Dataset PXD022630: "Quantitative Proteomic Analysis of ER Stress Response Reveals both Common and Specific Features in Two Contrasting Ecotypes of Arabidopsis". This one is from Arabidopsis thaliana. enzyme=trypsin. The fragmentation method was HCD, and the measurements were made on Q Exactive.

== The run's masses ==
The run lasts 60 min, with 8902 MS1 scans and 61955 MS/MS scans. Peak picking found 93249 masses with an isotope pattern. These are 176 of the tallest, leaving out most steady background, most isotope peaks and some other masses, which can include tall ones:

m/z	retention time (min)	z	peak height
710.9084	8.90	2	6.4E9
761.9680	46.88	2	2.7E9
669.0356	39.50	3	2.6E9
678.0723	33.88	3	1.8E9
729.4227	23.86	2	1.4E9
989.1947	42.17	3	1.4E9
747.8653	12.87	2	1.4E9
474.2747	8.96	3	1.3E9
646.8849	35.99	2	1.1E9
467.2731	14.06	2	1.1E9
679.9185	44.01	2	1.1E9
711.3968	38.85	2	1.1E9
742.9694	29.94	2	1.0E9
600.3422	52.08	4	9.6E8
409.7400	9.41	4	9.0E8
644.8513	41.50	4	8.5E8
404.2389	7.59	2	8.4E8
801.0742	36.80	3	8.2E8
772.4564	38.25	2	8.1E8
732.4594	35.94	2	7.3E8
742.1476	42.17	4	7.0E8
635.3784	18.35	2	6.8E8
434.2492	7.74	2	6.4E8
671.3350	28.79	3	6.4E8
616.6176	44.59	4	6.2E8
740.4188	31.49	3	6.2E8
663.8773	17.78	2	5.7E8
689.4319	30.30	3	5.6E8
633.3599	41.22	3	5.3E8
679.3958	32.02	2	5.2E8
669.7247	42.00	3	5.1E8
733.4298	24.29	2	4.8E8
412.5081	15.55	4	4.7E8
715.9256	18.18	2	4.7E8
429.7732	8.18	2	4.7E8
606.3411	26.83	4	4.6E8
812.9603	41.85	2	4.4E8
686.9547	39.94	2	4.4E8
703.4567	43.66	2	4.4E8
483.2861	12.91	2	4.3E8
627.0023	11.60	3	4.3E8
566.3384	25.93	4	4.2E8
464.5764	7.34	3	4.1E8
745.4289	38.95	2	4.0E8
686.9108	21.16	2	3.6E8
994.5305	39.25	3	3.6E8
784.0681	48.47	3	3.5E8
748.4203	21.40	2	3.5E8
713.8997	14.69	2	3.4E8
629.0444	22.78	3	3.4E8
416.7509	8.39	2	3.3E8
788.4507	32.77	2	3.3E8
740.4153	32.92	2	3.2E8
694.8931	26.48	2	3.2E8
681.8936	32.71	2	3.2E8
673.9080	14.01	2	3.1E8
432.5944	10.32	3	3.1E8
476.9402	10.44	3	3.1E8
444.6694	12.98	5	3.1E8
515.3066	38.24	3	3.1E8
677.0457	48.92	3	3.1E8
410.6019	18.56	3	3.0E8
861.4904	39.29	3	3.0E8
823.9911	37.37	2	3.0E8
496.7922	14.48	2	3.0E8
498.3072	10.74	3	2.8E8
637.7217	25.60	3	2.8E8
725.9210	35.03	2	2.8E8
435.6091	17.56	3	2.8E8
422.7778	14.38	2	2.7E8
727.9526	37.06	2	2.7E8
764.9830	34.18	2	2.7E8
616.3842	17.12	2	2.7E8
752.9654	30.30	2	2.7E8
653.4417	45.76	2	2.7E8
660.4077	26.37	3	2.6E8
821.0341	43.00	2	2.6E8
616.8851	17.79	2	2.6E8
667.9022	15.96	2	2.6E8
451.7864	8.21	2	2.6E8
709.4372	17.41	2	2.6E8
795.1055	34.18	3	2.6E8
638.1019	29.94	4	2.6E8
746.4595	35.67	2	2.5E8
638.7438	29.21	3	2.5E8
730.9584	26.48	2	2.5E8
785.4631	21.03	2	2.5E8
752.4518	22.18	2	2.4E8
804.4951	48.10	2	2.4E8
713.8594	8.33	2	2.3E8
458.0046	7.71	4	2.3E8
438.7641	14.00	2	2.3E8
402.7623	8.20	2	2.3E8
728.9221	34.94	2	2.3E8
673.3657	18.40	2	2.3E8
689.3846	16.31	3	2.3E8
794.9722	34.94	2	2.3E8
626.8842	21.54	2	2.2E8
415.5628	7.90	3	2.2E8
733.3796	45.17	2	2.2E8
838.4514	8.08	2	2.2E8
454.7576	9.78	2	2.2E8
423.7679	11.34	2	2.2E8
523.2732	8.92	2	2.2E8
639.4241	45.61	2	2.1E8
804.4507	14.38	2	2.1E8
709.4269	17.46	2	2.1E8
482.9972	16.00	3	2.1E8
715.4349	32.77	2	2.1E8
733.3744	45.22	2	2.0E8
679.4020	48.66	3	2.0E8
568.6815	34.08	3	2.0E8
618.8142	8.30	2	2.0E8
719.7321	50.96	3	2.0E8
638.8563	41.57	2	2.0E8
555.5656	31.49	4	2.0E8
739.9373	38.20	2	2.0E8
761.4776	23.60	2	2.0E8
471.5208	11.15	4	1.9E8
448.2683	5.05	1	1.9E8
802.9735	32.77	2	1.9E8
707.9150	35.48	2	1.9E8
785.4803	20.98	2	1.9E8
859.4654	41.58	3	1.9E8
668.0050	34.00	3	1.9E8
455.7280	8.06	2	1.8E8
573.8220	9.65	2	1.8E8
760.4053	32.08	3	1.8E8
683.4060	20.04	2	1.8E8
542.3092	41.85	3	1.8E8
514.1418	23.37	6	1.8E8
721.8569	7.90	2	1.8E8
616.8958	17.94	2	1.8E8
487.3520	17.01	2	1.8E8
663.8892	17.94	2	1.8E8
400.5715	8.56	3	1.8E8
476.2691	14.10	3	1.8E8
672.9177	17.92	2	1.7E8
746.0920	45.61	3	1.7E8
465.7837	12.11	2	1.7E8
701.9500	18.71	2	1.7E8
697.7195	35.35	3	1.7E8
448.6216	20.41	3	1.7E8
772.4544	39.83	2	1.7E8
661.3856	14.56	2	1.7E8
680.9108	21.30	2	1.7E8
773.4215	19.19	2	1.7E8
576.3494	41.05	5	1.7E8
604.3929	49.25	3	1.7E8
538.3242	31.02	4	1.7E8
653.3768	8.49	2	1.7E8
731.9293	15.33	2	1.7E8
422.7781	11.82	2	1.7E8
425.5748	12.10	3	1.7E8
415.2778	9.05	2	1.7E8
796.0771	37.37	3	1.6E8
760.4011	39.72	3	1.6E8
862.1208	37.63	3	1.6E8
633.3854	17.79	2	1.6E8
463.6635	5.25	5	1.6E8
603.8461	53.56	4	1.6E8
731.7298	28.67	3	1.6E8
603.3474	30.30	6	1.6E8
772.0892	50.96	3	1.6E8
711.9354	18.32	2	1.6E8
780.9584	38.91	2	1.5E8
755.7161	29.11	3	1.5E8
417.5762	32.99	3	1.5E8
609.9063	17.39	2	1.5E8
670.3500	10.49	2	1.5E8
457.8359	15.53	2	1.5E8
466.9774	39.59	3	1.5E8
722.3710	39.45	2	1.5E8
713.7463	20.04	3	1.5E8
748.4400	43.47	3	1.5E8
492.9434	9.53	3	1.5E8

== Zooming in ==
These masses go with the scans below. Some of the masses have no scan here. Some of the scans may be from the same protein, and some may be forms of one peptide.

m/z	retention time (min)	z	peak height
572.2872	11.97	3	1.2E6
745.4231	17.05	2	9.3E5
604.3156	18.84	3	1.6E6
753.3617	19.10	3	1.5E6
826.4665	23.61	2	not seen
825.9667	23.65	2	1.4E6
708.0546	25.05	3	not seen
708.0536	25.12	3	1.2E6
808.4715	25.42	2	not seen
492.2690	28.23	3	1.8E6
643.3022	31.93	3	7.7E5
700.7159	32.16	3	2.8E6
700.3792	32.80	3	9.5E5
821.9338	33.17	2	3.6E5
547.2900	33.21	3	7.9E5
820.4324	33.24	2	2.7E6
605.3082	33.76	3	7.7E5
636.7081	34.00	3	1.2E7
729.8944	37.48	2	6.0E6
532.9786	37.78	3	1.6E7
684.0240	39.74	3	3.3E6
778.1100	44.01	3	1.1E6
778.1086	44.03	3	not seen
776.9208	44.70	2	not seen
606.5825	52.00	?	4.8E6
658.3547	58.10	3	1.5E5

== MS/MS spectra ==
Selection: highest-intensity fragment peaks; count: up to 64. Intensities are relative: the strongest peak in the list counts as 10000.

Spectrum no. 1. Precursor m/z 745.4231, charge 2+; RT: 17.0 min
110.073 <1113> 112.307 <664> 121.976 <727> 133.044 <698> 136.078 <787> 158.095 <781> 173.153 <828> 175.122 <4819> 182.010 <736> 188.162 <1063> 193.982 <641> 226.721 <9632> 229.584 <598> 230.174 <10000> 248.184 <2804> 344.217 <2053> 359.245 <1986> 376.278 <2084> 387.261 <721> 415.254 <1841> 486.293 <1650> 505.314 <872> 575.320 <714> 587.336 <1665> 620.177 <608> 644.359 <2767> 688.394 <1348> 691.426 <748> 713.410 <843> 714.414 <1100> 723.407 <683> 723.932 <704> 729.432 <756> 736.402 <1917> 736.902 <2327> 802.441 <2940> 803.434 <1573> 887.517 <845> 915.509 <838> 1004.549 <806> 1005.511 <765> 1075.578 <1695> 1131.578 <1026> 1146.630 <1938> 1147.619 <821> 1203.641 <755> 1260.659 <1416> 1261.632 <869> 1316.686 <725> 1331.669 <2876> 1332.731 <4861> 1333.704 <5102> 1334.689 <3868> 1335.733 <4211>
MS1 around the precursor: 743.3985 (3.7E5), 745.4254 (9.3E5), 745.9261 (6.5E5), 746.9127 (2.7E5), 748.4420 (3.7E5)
Possible sequences:
1. (tmt)-NAATTNLSEALR (prob. 99%)
Explained peaks: 158.095 y1-NH3, 175.122 y1, 230.174 tag ion, 344.217 b1, 359.245 y3, 387.261 a2, 415.254 b2, 486.293 b3, 575.320 y5, 587.336 b4, 688.394 b5, 736.402 parent-H2O²⁺, 736.902 parent-NH3²⁺, 802.441 b6, 803.434 b6 isotope, 887.517 a7, 915.509 b7, 1004.549 y9, 1075.578 y10, 1131.578 b9, 1146.630 y11, 1147.619 y11 isotope

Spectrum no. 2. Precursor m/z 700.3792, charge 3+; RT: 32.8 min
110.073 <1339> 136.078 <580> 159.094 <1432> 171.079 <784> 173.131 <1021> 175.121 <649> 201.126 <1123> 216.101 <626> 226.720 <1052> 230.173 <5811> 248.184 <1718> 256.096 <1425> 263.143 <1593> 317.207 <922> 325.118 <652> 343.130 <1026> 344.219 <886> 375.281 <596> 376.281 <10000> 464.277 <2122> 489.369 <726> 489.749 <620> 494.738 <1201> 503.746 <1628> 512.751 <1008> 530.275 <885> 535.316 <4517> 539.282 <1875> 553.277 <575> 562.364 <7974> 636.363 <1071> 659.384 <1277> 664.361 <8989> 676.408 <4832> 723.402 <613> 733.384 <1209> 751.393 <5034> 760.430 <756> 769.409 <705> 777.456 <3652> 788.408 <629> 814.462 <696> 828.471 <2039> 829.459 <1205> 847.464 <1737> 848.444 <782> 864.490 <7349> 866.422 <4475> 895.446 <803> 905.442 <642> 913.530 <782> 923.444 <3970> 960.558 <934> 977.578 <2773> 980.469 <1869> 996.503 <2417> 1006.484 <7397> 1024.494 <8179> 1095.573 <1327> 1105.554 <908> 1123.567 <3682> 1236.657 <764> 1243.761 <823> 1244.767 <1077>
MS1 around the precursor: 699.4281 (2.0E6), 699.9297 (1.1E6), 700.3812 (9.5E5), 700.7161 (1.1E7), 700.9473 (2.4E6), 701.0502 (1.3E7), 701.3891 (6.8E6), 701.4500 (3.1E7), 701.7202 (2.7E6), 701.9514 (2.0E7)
Possible sequences:
1. (tmt)-SFAESNGTVLSTNWK(tmt) (prob. 90%)
Explained peaks: 159.094 imm. W, 173.131 internal-TV-CO, 201.126 internal-TV, 216.101 internal-TN, 230.173 tag ion, 317.207 b1, 376.281 y1, 464.277 b2, 535.316 b3, 562.364 y2, 636.363 a4, 659.384 y3-NH3, 664.361 b4, 676.408 y3, 723.402 a5, 733.384 b5-H2O, 751.393 b5, 760.430 y4-NH3, 777.456 y4, 847.464 y5-NH3, 864.490 y5, 960.558 y6-NH3, 977.578 y6, 1006.484 b8-NH3, 1105.554 b9-NH3

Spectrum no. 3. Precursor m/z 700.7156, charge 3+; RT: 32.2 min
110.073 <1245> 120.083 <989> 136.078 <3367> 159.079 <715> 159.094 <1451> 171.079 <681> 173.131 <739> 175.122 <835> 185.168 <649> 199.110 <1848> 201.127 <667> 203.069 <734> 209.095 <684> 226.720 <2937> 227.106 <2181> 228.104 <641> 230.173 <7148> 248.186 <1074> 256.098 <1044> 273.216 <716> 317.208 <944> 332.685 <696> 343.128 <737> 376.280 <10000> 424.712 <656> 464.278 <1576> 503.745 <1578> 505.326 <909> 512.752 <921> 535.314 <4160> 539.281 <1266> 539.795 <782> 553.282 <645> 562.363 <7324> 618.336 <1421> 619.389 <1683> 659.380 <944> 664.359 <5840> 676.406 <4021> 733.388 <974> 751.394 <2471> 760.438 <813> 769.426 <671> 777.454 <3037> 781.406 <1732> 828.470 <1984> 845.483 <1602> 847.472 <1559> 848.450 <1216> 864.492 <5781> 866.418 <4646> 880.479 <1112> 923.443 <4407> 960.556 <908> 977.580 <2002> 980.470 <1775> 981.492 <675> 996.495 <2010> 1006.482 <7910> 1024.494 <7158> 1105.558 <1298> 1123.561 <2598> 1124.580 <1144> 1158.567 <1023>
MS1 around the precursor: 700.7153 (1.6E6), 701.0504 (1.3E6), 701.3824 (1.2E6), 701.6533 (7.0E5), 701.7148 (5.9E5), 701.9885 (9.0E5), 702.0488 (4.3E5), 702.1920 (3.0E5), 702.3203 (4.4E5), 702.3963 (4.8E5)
Relative to scan 2, the neutral mass is about 1.01 Da heavier. Recurring here: that scan's b4, b5, y1, y2, y3, y4, y5 and y6.
Possible sequences:
1. (tmt)-SFAESN(deam)GTVLSTNWK(tmt) (prob. 99%)
Explained peaks: 120.083 imm. F, 159.079 internal-GT, 159.094 imm. W, 173.131 internal-TV-CO, 201.127 internal-TV, 203.069 internal-SN(deam), 230.173 tag ion, 317.208 b1, 376.280 y1, 464.278 b2, 535.314 b3, 562.363 y2, 659.380 y3-NH3, 664.359 b4, 676.406 y3, 733.388 b5-H2O, 751.394 b5, 760.438 y4-NH3, 777.454 y4, 847.472 y5-NH3, 864.492 y5, 866.418 b6, 923.443 b7, 960.556 y6-NH3, 977.580 y6, 996.495 a8, 1006.482 b8-H2O, 1024.494 b8, 1105.558 b9-H2O, 1123.561 b9, 1124.580 b9 isotope

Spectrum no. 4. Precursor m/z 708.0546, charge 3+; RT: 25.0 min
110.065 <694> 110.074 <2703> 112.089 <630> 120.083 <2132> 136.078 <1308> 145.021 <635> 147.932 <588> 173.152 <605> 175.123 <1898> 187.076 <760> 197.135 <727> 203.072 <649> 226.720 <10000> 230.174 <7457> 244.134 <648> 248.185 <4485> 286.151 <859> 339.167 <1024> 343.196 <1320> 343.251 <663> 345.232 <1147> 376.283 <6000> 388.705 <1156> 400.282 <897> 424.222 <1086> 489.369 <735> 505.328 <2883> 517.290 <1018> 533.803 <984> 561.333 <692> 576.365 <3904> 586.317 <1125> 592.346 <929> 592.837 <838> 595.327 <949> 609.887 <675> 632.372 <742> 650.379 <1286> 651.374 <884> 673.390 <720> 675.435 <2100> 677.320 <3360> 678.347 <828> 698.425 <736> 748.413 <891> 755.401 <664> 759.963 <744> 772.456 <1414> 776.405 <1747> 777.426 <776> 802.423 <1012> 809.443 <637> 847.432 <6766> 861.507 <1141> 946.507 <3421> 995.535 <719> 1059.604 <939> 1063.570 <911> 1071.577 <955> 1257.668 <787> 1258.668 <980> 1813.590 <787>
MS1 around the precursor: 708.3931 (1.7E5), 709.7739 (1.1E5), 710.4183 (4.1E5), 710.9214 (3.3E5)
Possible sequences:
1. (tmt)-TADC(cam)VAVISDGEVAEK(tmt) (prob. 99%)
Explained peaks: 230.174 tag ion, 286.151 internal-GEV, 376.283 y1, 505.328 y2, 517.290 b3, 576.365 y3, 675.435 y4, 677.320 b4, 776.405 b5, 847.432 b6, 861.507 y6, 946.507 b7, 1059.604 b8, 1063.570 y8

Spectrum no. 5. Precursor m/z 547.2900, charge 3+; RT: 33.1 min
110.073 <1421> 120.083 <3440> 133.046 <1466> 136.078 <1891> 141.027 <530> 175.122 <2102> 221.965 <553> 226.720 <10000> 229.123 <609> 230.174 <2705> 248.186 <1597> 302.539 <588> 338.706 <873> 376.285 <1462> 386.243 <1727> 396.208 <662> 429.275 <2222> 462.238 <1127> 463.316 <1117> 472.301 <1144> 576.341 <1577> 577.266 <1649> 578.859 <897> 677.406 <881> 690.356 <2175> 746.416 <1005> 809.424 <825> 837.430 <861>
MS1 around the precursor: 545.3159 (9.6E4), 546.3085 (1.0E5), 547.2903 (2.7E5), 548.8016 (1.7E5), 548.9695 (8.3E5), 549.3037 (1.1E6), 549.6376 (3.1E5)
Possible sequences:
1. (tmt)-AGAFTC(cam)LLDETGR (prob. 99%)
Explained peaks: 120.083 imm. F, 133.046 imm. C(cam), 175.122 y1, 230.174 tag ion, 429.275 b3, 462.238 y4, 576.341 b4, 577.266 y5, 677.406 b5, 690.356 y6, 809.424 a6, 837.430 b6

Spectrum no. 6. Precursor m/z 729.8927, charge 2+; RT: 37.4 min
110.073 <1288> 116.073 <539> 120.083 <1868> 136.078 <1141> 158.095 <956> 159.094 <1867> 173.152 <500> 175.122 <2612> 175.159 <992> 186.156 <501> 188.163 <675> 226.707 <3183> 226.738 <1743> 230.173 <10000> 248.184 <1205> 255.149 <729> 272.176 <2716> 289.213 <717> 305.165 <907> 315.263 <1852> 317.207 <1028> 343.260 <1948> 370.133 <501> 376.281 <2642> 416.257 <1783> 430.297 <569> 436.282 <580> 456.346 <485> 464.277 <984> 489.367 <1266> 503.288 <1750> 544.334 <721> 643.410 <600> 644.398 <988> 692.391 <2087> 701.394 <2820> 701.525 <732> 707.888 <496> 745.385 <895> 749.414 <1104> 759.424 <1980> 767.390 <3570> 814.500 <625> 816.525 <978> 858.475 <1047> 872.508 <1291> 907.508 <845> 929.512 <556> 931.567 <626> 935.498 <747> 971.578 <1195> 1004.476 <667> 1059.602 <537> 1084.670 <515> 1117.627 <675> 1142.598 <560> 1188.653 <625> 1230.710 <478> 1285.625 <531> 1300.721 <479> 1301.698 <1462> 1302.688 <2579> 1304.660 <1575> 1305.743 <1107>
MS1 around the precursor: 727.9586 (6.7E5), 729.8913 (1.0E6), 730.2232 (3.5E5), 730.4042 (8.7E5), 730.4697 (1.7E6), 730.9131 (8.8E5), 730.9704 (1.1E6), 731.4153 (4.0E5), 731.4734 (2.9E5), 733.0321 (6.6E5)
Possible sequences:
1. (tmt)-SFIDGWTTFR (prob. 99%)
Explained peaks: 120.083 imm. F, 158.095 y1-NH3, 159.094 imm. W, 175.122 y1, 230.173 tag ion, 289.213 a1, 305.165 y2-NH3, 317.207 b1, 436.282 a2, 464.277 b2, 692.391 b4, 749.414 b5, 767.390 y6, 907.508 a6, 935.498 b6

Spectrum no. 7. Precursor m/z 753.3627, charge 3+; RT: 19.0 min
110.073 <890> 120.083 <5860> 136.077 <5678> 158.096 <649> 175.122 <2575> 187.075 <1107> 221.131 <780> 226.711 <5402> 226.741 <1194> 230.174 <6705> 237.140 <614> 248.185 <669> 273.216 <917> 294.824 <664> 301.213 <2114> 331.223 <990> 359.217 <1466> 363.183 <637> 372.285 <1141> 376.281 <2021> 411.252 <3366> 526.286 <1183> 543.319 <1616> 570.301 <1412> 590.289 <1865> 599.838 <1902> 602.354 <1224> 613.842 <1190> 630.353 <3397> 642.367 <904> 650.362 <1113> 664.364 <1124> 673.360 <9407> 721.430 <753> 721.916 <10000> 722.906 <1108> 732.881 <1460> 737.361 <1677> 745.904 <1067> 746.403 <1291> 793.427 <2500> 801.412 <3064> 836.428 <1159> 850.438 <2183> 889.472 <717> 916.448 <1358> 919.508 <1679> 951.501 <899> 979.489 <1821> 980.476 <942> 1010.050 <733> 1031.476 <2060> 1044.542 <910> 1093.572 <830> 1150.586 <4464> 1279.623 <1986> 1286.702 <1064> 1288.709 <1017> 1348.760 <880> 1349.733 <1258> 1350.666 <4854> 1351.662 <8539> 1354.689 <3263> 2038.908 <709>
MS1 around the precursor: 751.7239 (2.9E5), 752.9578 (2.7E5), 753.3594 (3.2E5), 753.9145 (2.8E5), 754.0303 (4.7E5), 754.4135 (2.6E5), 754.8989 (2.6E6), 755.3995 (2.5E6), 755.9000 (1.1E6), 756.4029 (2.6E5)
Possible sequences:
1. (tmt)-AQGGSYGETFDDGAFDHVR (prob. 99%)
Explained peaks: 110.073 imm. H, 120.083 imm. F, 136.077 imm. Y, 158.096 y1-NH3, 175.122 y1, 230.174 tag ion, 273.216 a1, 301.213 b1, 411.252 y3, 526.286 y4, 543.319 b4, 602.354 a5, 630.353 b5, 673.360 y5, 793.427 b6, 801.412 y7, 850.438 b7, 916.448 y8, 951.501 a8, 979.489 b8, 1031.476 y9, 1279.623 y11

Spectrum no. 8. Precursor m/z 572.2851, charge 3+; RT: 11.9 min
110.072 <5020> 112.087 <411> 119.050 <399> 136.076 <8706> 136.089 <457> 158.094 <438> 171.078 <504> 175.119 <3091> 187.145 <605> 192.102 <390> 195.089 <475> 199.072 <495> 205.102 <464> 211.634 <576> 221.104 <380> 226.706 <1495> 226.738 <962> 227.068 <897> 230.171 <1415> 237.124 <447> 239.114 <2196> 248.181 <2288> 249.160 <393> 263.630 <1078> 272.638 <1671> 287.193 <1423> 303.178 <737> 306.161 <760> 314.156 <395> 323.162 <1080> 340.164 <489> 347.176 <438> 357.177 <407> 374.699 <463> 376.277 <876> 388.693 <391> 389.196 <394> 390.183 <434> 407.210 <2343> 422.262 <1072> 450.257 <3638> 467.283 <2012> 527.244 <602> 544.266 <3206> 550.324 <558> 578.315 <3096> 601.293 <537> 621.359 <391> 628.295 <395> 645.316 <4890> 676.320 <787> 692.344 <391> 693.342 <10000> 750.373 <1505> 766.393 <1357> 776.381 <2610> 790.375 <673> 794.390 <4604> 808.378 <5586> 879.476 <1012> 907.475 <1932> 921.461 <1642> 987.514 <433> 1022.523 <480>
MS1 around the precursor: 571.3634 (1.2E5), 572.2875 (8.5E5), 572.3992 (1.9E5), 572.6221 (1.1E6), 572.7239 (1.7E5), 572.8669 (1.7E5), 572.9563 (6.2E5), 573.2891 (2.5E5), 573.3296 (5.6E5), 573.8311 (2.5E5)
Possible sequences:
1. (tmt)-GYQDTLYTHTMR (prob. 90%)
Explained peaks: 110.072 imm. H, 112.087 imm. R-NH3, 136.076 imm. Y, 158.094 y1-NH3, 175.119 y1, 221.104 internal-TH-H2O, 230.171 tag ion, 239.114 internal-TH, 263.630 y4-H2O²⁺, 272.638 y4²⁺, 287.193 b1, 306.161 y2, 314.156 y5-H2O²⁺, 323.162 y5²⁺, 340.164 internal-THT, 389.196 y3-H2O, 390.183 y3-NH3, 407.210 y3, 422.262 a2, 450.257 b2, 527.244 y4-NH3, 544.266 y4, 550.324 a3, 578.315 b3, 628.295 y5-NH3, 645.316 y5, 676.320 b4-NH3, 693.342 b4, 766.393 a5, 776.381 b5-H2O, 790.375 y6-H2O, 794.390 b5, 808.378 y6, 879.476 a6, 907.475 b6, 921.461 y7

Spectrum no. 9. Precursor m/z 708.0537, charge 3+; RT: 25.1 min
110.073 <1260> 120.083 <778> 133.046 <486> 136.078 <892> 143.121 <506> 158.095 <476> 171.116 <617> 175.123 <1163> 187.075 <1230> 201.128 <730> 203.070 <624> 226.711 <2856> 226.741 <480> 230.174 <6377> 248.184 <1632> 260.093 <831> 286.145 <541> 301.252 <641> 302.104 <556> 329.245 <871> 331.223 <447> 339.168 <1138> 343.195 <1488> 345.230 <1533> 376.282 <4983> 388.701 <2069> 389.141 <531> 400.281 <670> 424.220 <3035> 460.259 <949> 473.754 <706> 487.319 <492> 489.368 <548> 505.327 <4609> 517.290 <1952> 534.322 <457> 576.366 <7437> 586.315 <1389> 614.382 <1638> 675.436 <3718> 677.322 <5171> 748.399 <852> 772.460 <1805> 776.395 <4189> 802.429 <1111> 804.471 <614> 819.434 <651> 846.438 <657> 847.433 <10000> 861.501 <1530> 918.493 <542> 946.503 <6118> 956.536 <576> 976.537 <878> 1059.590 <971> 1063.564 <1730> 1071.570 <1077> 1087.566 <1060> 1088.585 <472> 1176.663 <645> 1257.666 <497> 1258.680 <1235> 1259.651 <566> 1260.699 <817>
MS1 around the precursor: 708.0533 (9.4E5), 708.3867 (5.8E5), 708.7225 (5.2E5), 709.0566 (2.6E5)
Same precursor as scan 4 and at about the same time. Recurring here: scan 4's b7, b8, y1, y2, y3, y4, y6 and y8.
Possible sequences:
1. (tmt)-TADC(cam)VAVISDGEVAEK(tmt) (prob. 99%)
Explained peaks: 133.046 imm. C(cam), 143.121 internal-VA-CO, 171.116 internal-VA, 187.075 internal-AD, 201.128 internal-IS, 203.070 internal-SD, 230.174 tag ion, 260.093 internal-SDG, 286.145 internal-GEV, 302.104 internal-DGE, 331.223 b1, 376.282 y1, 389.141 internal-SDGE, 487.319 y2-H2O, 505.327 y2, 517.290 b3, 576.366 y3, 675.436 y4, 677.322 b4, 748.399 a5, 776.395 b5, 819.434 a6, 847.433 b6, 861.501 y6, 946.503 b7, 976.537 y7, 1059.590 b8, 1063.564 y8

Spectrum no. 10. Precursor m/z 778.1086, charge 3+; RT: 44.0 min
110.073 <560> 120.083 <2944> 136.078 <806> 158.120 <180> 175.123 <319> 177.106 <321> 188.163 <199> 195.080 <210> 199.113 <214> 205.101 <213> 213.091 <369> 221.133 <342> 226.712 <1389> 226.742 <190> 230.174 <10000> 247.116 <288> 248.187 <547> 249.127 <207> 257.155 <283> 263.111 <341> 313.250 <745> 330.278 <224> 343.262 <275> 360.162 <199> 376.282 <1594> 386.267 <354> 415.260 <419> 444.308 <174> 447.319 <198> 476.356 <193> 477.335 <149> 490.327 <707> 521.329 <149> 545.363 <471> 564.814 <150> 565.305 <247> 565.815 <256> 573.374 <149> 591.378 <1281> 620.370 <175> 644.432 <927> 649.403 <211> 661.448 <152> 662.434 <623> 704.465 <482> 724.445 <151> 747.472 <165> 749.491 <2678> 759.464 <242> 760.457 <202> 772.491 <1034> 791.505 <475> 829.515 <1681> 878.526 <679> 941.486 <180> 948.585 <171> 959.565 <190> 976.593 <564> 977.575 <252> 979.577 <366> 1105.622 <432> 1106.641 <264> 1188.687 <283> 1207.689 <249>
Possible sequences:
1. (tmt)-ITTVQGFETFTSSLTNK(tmt) (prob. 99%)
Explained peaks: 120.083 imm. F, 230.174 tag ion, 343.262 b1, 376.282 y1, 444.308 b2, 490.327 y2, 545.363 b3, 573.374 y3-H2O, 591.378 y3, 644.432 b4, 704.465 y4, 772.491 b5, 791.505 y5, 829.515 b6, 878.526 y6, 948.585 a7, 959.565 b7-NH3, 976.593 b7, 979.577 y7, 1105.622 b8, 1106.641 b8 isotope, 1188.687 b9-H2O

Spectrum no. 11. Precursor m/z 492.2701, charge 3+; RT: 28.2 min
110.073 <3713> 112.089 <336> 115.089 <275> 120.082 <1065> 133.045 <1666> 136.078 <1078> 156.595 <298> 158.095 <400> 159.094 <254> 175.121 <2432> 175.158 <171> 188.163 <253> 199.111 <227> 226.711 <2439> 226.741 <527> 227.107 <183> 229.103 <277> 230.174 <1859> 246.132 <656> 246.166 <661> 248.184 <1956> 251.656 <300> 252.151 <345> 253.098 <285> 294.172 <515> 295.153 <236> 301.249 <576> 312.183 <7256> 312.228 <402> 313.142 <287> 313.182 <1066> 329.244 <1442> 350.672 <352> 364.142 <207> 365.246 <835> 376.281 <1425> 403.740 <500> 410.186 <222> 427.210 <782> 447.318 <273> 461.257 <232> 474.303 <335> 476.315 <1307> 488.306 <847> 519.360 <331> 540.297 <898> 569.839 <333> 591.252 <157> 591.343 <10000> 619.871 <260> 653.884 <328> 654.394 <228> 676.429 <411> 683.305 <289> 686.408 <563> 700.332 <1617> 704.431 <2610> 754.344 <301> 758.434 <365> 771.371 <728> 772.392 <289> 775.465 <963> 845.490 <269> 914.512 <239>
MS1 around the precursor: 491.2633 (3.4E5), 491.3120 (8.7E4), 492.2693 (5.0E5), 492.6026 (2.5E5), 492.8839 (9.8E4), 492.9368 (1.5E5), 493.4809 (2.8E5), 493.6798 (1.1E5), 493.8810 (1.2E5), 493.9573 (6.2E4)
Possible sequences:
1. (tmt)-VFDLAC(cam)IDHR (prob. 99%)
Explained peaks: 110.073 imm. H, 112.089 imm. R-NH3, 120.082 imm. F, 133.045 imm. C(cam), 156.595 y2²⁺, 158.095 y1-NH3, 175.121 y1, 230.174 tag ion, 253.098 internal-DH, 294.172 y2-H2O, 295.153 y2-NH3, 301.249 a1, 312.183 y2, 313.182 y2 isotope, 329.244 b1, 350.672 y5²⁺, 410.186 y3-NH3, 427.210 y3, 476.315 b2, 540.297 y4, 591.343 b3, 676.429 a4, 683.305 y5-NH3, 686.408 b4-H2O, 700.332 y5, 704.431 b4, 754.344 y6-NH3, 771.371 y6, 775.465 b5

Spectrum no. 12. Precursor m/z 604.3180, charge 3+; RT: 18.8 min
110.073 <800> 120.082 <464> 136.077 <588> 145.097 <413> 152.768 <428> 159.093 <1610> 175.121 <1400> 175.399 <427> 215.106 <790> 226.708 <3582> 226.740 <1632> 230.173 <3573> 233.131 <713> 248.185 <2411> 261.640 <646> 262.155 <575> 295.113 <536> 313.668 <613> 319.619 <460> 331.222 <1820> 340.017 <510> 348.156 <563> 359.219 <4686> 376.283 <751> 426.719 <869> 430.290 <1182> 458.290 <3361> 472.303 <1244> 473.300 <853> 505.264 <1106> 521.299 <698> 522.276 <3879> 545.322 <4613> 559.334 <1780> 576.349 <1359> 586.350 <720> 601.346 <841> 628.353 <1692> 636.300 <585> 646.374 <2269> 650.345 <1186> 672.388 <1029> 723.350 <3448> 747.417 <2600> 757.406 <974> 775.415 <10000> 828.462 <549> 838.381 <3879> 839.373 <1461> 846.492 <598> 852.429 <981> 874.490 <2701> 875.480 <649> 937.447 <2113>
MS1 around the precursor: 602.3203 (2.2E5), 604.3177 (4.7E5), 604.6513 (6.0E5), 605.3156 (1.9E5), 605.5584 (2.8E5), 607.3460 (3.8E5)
Possible sequences:
1. (tmt)-ELSSEVVDSNPYSR (prob. 99%)
Explained peaks: 136.077 imm. Y, 175.121 y1, 215.106 internal-VD, 230.173 tag ion, 261.640 y4²⁺, 262.155 y2, 331.222 a1, 348.156 internal-PYS, 359.219 b1, 472.303 b2, 522.276 y4, 559.334 b3, 628.353 b4-H2O, 646.374 b4, 723.350 y6, 747.417 a5, 757.406 b5-H2O, 775.415 b5, 838.381 y7, 839.373 y7 isotope, 846.492 a6, 874.490 b6, 875.480 b6 isotope, 937.447 y8

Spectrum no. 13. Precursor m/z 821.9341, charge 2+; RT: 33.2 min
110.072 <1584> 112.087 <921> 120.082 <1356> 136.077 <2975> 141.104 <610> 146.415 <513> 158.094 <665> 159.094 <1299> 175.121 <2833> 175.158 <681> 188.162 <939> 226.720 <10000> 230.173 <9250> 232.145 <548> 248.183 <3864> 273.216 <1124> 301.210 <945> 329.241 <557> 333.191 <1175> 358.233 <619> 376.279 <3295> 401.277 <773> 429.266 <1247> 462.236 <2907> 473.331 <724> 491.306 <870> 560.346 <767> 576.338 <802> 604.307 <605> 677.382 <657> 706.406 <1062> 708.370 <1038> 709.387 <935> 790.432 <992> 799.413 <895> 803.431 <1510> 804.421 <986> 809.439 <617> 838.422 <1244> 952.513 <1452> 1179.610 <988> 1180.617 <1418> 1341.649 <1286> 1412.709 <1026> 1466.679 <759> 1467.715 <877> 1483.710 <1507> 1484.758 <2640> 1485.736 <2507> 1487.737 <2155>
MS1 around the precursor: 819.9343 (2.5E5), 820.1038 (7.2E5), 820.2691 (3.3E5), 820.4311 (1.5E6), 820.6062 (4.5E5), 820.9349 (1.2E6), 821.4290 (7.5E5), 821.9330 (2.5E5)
Possible sequences:
1. (tmt)-AGAFTC(cam)LLDETGR via the M+3 peak (prob. 99%)
Explained peaks: 112.087 imm. R-NH3, 120.082 imm. F, 158.094 y1-NH3, 175.121 y1, 230.173 tag ion, 232.145 y2, 273.216 a1, 301.210 b1, 333.191 y3, 358.233 b2, 401.277 a3, 429.266 b3, 462.236 y4, 576.338 b4, 677.382 b5, 803.431 y7, 804.421 y7 isotope

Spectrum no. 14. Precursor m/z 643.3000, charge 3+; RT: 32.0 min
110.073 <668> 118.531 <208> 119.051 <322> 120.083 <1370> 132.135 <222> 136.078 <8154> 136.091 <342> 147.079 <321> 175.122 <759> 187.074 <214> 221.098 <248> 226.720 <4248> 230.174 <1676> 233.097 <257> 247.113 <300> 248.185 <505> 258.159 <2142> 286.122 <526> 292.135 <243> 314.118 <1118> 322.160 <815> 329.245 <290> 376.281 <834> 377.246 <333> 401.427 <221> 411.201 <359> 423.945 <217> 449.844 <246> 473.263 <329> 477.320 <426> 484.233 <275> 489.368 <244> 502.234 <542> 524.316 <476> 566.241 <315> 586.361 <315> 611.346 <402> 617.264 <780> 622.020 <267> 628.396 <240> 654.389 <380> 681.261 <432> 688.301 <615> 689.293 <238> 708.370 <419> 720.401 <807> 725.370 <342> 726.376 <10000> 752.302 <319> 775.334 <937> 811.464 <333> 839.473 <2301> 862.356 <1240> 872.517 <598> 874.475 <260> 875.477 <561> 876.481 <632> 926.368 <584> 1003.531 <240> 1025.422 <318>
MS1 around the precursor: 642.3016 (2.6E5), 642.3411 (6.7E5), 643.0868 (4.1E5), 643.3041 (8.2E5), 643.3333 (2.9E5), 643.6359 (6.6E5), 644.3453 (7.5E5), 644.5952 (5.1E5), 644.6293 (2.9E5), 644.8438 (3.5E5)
Possible sequences:
1. (tmt)-FFSDIYSSADEDM(ox)R (prob. 99%)
Explained peaks: 120.083 imm. F, 136.078 imm. Y, 175.122 y1, 187.074 internal-AD, 230.174 tag ion, 258.159 y2-CH4SO, 322.160 y2, 377.246 b1, 502.234 y4-CH4SO, 524.316 b2, 566.241 y4, 611.346 b3, 617.264 y5-CH4SO, 681.261 y5, 688.301 y6-CH4SO, 689.293 y6-CH4SO isotope, 708.370 b4-H2O, 726.376 b4, 752.302 y6, 775.334 y7-CH4SO, 811.464 a5, 839.473 b5, 926.368 y8, 1025.422 y9-CH4SO

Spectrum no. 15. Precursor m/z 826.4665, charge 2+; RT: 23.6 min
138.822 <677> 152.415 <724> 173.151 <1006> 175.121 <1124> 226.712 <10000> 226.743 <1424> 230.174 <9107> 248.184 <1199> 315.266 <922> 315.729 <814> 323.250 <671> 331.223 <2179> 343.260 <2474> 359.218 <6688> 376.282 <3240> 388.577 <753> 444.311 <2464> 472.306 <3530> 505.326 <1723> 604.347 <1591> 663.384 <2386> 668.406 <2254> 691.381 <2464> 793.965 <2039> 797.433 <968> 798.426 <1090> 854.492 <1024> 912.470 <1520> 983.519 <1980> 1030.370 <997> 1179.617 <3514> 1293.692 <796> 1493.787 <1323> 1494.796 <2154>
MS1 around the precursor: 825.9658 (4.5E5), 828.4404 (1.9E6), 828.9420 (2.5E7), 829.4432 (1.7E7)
Possible sequences:
1. (tmt)-ELPVADEYEK(tmt) via the M+1 peak (prob. 99%)
Explained peaks: 230.174 tag ion, 331.223 a1, 359.218 b1, 376.282 y1, 444.311 a2, 472.306 b2, 505.326 y2, 668.406 b4, 797.433 y4, 798.426 y4 isotope, 854.492 b6, 912.470 y5, 983.519 b7, 1179.617 y8

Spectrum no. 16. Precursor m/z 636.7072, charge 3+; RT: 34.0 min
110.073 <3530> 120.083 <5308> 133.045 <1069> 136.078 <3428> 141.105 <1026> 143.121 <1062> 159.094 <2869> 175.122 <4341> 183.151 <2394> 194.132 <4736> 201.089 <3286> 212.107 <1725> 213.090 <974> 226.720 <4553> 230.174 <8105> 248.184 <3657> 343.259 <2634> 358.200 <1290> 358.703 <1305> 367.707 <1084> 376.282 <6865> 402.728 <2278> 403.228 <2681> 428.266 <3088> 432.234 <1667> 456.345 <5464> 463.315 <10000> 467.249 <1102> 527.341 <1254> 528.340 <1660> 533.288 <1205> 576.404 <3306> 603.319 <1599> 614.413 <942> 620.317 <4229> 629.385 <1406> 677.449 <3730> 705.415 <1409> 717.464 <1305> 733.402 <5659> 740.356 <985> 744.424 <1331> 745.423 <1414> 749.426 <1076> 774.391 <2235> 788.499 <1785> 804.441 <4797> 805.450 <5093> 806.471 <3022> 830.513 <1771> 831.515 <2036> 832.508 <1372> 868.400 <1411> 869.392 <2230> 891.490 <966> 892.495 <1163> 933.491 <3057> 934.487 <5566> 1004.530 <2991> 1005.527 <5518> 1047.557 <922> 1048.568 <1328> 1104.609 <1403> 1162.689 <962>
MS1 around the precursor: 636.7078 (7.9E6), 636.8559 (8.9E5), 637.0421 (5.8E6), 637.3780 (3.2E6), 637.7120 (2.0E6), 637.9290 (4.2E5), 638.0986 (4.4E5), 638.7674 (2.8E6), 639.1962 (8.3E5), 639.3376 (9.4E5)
Possible sequences:
1. (tmt)-SDTSLAEAVQTLSK(tmt) (prob. 99%)
Explained peaks: 230.174 tag ion, 376.282 y1, 432.234 b2, 463.315 y2, 533.288 b3, 576.404 y3, 620.317 b4, 677.449 y4, 705.415 a5, 733.402 b5, 788.499 y5-NH3, 804.441 b6, 933.491 b7, 1004.530 b8

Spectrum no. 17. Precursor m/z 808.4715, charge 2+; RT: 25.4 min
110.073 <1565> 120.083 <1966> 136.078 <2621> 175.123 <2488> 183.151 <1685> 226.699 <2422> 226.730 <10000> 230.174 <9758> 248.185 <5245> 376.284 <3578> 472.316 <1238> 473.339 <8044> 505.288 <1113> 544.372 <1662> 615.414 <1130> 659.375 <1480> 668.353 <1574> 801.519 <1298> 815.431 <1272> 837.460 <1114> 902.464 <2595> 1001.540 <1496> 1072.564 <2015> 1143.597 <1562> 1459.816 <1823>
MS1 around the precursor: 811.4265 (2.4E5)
Possible sequences:
1. (tmt)-TSSYFSVAAPK(tmt) (prob. 99%)
Explained peaks: 120.083 imm. F, 136.078 imm. Y, 230.174 tag ion, 376.284 y1, 473.339 y2, 505.288 b3, 544.372 y3, 615.414 y4, 668.353 b4, 801.519 y6, 815.431 b5, 902.464 b6, 1001.540 b7, 1072.564 b8, 1143.597 b9

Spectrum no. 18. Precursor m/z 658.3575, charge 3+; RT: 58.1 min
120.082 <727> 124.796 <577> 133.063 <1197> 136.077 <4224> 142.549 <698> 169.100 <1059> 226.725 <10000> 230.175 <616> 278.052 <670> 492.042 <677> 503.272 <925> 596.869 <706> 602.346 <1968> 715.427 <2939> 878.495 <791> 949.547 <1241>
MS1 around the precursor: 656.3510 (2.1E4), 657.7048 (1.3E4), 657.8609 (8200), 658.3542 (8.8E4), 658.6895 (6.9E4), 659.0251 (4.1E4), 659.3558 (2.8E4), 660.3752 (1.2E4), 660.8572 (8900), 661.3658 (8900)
Possible sequences:
1. (tmt)-ASDVLYAIGAYFTPAAN (prob. 90%)
Explained peaks: 120.082 imm. F, 133.063 y1, 136.077 imm. Y, 169.100 internal-PA, 230.175 tag ion, 503.272 b3, 602.346 b4, 715.427 b5, 878.495 b6, 949.547 b7

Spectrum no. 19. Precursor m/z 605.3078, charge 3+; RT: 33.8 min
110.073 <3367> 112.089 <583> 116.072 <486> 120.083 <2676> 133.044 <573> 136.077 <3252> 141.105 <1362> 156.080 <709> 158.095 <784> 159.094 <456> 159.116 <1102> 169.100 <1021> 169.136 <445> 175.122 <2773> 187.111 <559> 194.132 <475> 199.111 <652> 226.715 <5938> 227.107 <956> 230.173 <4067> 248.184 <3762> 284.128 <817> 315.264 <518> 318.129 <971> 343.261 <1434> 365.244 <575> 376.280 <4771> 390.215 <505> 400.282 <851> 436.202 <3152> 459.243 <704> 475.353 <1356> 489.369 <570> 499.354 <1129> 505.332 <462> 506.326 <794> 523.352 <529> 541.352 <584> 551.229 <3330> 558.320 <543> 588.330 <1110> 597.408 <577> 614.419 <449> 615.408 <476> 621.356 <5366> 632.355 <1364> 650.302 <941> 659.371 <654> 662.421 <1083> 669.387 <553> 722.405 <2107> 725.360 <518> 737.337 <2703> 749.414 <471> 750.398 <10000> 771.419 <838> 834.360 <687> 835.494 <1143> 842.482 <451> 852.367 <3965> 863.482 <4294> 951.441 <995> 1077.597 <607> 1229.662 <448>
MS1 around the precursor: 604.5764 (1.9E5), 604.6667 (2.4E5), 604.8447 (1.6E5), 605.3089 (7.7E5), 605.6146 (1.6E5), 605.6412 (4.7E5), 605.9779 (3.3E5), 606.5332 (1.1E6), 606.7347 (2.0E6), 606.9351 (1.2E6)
Possible sequences:
1. (tmt)-LYDELVDSVDTC(cam)R (prob. 99%)
Explained peaks: 112.089 imm. R-NH3, 133.044 imm. C(cam), 136.077 imm. Y, 158.095 y1-NH3, 159.116 internal-SV-CO, 169.100 internal-SV-H2O, 175.122 y1, 187.111 internal-SV, 230.173 tag ion, 315.264 a1, 318.129 y2-NH3, 343.261 b1, 436.202 y3, 506.326 b2, 551.229 y4, 621.356 b3, 650.302 y5, 722.405 a4, 737.337 y6, 750.398 b4, 834.360 y7-H2O, 835.494 a5, 852.367 y7, 863.482 b5, 951.441 y8, 1077.597 b7

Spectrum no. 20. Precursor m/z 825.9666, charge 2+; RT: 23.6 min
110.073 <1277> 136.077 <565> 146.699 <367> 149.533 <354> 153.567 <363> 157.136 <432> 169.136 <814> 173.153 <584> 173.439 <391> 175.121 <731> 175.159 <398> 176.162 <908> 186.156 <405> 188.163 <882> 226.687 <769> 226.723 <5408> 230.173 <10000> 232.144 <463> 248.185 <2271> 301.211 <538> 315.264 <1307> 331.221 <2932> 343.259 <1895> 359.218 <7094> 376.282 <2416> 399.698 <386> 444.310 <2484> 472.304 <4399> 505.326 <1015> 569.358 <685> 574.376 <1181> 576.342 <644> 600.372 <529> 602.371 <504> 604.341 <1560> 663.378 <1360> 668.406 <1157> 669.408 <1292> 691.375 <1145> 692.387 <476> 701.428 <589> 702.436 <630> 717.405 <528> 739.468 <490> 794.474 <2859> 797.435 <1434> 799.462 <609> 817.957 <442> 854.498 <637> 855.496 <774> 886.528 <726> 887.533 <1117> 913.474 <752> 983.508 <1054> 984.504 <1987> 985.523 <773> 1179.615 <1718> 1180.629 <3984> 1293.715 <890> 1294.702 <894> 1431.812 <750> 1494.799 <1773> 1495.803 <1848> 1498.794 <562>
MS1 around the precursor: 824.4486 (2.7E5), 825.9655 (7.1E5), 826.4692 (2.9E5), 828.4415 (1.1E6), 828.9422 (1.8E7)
Possible sequences:
1. (tmt)-ELPVADEYEK(tmt) (prob. 99%)
Explained peaks: 136.077 imm. Y, 230.173 tag ion, 331.221 a1, 359.218 b1, 376.282 y1, 444.310 a2, 472.304 b2, 505.326 y2, 569.358 b3, 739.468 b5, 797.435 y4, 854.498 b6, 1179.615 y8

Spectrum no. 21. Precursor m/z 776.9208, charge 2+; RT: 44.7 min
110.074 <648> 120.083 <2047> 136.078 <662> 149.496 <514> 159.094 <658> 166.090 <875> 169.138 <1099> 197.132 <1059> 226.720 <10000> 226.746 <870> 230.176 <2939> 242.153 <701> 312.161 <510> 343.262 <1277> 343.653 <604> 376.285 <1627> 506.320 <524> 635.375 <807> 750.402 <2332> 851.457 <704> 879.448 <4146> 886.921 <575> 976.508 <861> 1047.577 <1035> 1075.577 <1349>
Possible sequences:
1. (tmt)-IYEDEPVLQAF (prob. 99%)
Explained peaks: 120.083 imm. F, 136.078 imm. Y, 166.090 y1, 230.176 tag ion, 343.262 b1, 635.375 b3, 750.402 b4, 851.457 a5, 879.448 b5, 976.508 b6, 1047.577 a7, 1075.577 b7

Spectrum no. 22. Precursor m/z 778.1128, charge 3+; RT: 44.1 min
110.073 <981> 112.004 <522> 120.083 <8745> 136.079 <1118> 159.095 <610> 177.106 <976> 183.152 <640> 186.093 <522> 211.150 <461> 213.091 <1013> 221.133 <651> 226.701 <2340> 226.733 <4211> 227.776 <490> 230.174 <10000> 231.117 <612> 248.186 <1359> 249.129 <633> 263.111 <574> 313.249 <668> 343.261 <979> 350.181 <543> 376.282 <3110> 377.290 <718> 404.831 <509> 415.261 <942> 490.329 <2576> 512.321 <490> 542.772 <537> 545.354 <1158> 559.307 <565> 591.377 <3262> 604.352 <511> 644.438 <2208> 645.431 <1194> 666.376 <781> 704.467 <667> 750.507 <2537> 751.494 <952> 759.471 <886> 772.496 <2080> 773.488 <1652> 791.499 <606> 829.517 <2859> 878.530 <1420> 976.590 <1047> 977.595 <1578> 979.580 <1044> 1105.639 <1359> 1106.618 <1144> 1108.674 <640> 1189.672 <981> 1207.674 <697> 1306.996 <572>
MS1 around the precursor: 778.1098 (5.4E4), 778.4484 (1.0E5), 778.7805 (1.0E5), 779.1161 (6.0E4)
The same precursor as scan 10 and at about the same time. Recurring here: that scan's b8, y1, y2, y3, y4, y5, y6 and y7.
Possible sequences:
1. (tmt)-ITTVQGFETFTSSLTNK(tmt) (prob. 99%)
Explained peaks: 120.083 imm. F, 186.093 internal-QG, 221.133 internal-TF-CO, 230.174 tag ion, 231.117 internal-TF-H2O, 249.129 internal-TF, 343.261 b1, 350.181 internal-TFT, 376.282 y1, 377.290 y1 isotope, 490.329 y2, 545.354 b3, 591.377 y3, 644.438 b4, 645.431 b4 isotope, 704.467 y4, 772.496 b5, 773.488 y5-H2O, 791.499 y5, 829.517 b6, 878.530 y6, 976.590 b7, 979.580 y7, 1105.639 b8, 1189.672 b9-NH3

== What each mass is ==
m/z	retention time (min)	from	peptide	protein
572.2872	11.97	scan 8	(tmt)-GYQDTLYTHTMR	PME44
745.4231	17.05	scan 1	(tmt)-NAATTNLSEALR	ABCB27
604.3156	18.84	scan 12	(tmt)-ELSSEVVDSNPYSR	At1g05350
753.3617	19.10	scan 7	(tmt)-AQGGSYGETFDDGAFDHVR	JAL5
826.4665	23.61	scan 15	(tmt)-ELPVADEYEK(tmt) via the M+1 peak	At1g05350
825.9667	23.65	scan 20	(tmt)-ELPVADEYEK(tmt)	At1g05350
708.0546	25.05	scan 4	(tmt)-TADC(cam)VAVISDGEVAEK(tmt)	ABCB27
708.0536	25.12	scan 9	(tmt)-TADC(cam)VAVISDGEVAEK(tmt)	ABCB27
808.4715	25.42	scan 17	(tmt)-TSSYFSVAAPK(tmt)	JAL5
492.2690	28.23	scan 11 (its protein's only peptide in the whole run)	(tmt)-VFDLAC(cam)IDHR	GGCT2;1 (or a close relative) (rests on one peptide)
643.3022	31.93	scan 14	(tmt)-FFSDIYSSADEDM(ox)R	SGT1B
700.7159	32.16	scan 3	(tmt)-SFAESN(deam)GTVLSTNWK(tmt)	SGT1B
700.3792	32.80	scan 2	(tmt)-SFAESNGTVLSTNWK(tmt)	SGT1B
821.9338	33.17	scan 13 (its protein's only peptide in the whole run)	(tmt)-AGAFTC(cam)LLDETGR via the M+3 peak	At2g33255 (rests on one peptide)
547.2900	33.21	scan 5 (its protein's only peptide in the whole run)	(tmt)-AGAFTC(cam)LLDETGR	At2g33255 (rests on one peptide)
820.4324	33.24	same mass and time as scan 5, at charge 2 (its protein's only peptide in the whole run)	(tmt)-AGAFTC(cam)LLDETGR	At2g33255 (rests on one peptide)
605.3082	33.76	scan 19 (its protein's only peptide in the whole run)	(tmt)-LYDELVDSVDTC(cam)R	hypothetical protein (A0A178UYG0) (rests on one peptide)
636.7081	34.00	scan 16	(tmt)-SDTSLAEAVQTLSK(tmt)	KING1
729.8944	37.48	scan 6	(tmt)-SFIDGWTTFR	PME44 (or a close relative)
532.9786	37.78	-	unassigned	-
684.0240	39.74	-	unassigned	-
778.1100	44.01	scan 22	(tmt)-ITTVQGFETFTSSLTNK(tmt)	At1g05350
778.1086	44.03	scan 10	(tmt)-ITTVQGFETFTSSLTNK(tmt)	At1g05350
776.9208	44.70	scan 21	(tmt)-IYEDEPVLQAF	KING1
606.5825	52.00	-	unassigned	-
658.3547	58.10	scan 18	(tmt)-ASDVLYAIGAYFTPAAN	a variant or close relative of JAL5

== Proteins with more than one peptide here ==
- Scans 1, 4 and 9: 2 peptides of ABC transporter B family member 27 (ABCB27, Q0WML0). These scans cover residues 189-200 and 599-614 of its 644 residues.
- Scans 2, 3 and 14: 2 peptides of Protein SGT1 homolog B (SGT1B, Q9SUT5). These scans cover residues 303-316 and 322-336 of its 358 residues.
- Scans 6 and 8: 2 peptides of Probable pectinesterase/pectinesterase inhibitor 44 (PME44, Q9SMY7). These scans cover residues 280-289 and 337-348 of its 525 residues. 1 of the peptides could also come from a close relative.
- Scans 7, 17 and 18: 3 peptides of Jacalin-related lectin 5 (JAL5, Q9ZU23) or of its close relatives.
- Scans 10, 12, 15, 20 and 22: 3 peptides of Ubiquitin-like modifier-activating enzyme 5 (At1g05350, O23034). These scans cover residues 51-64, 160-176 and 392-401 of its 431 residues.
- Scans 16 and 21: 2 peptides of SNF1-related protein kinase regulatory subunit gamma-1 (KING1, Q8LBB2). These scans cover residues 74-87 and 271-281 of its 424 residues.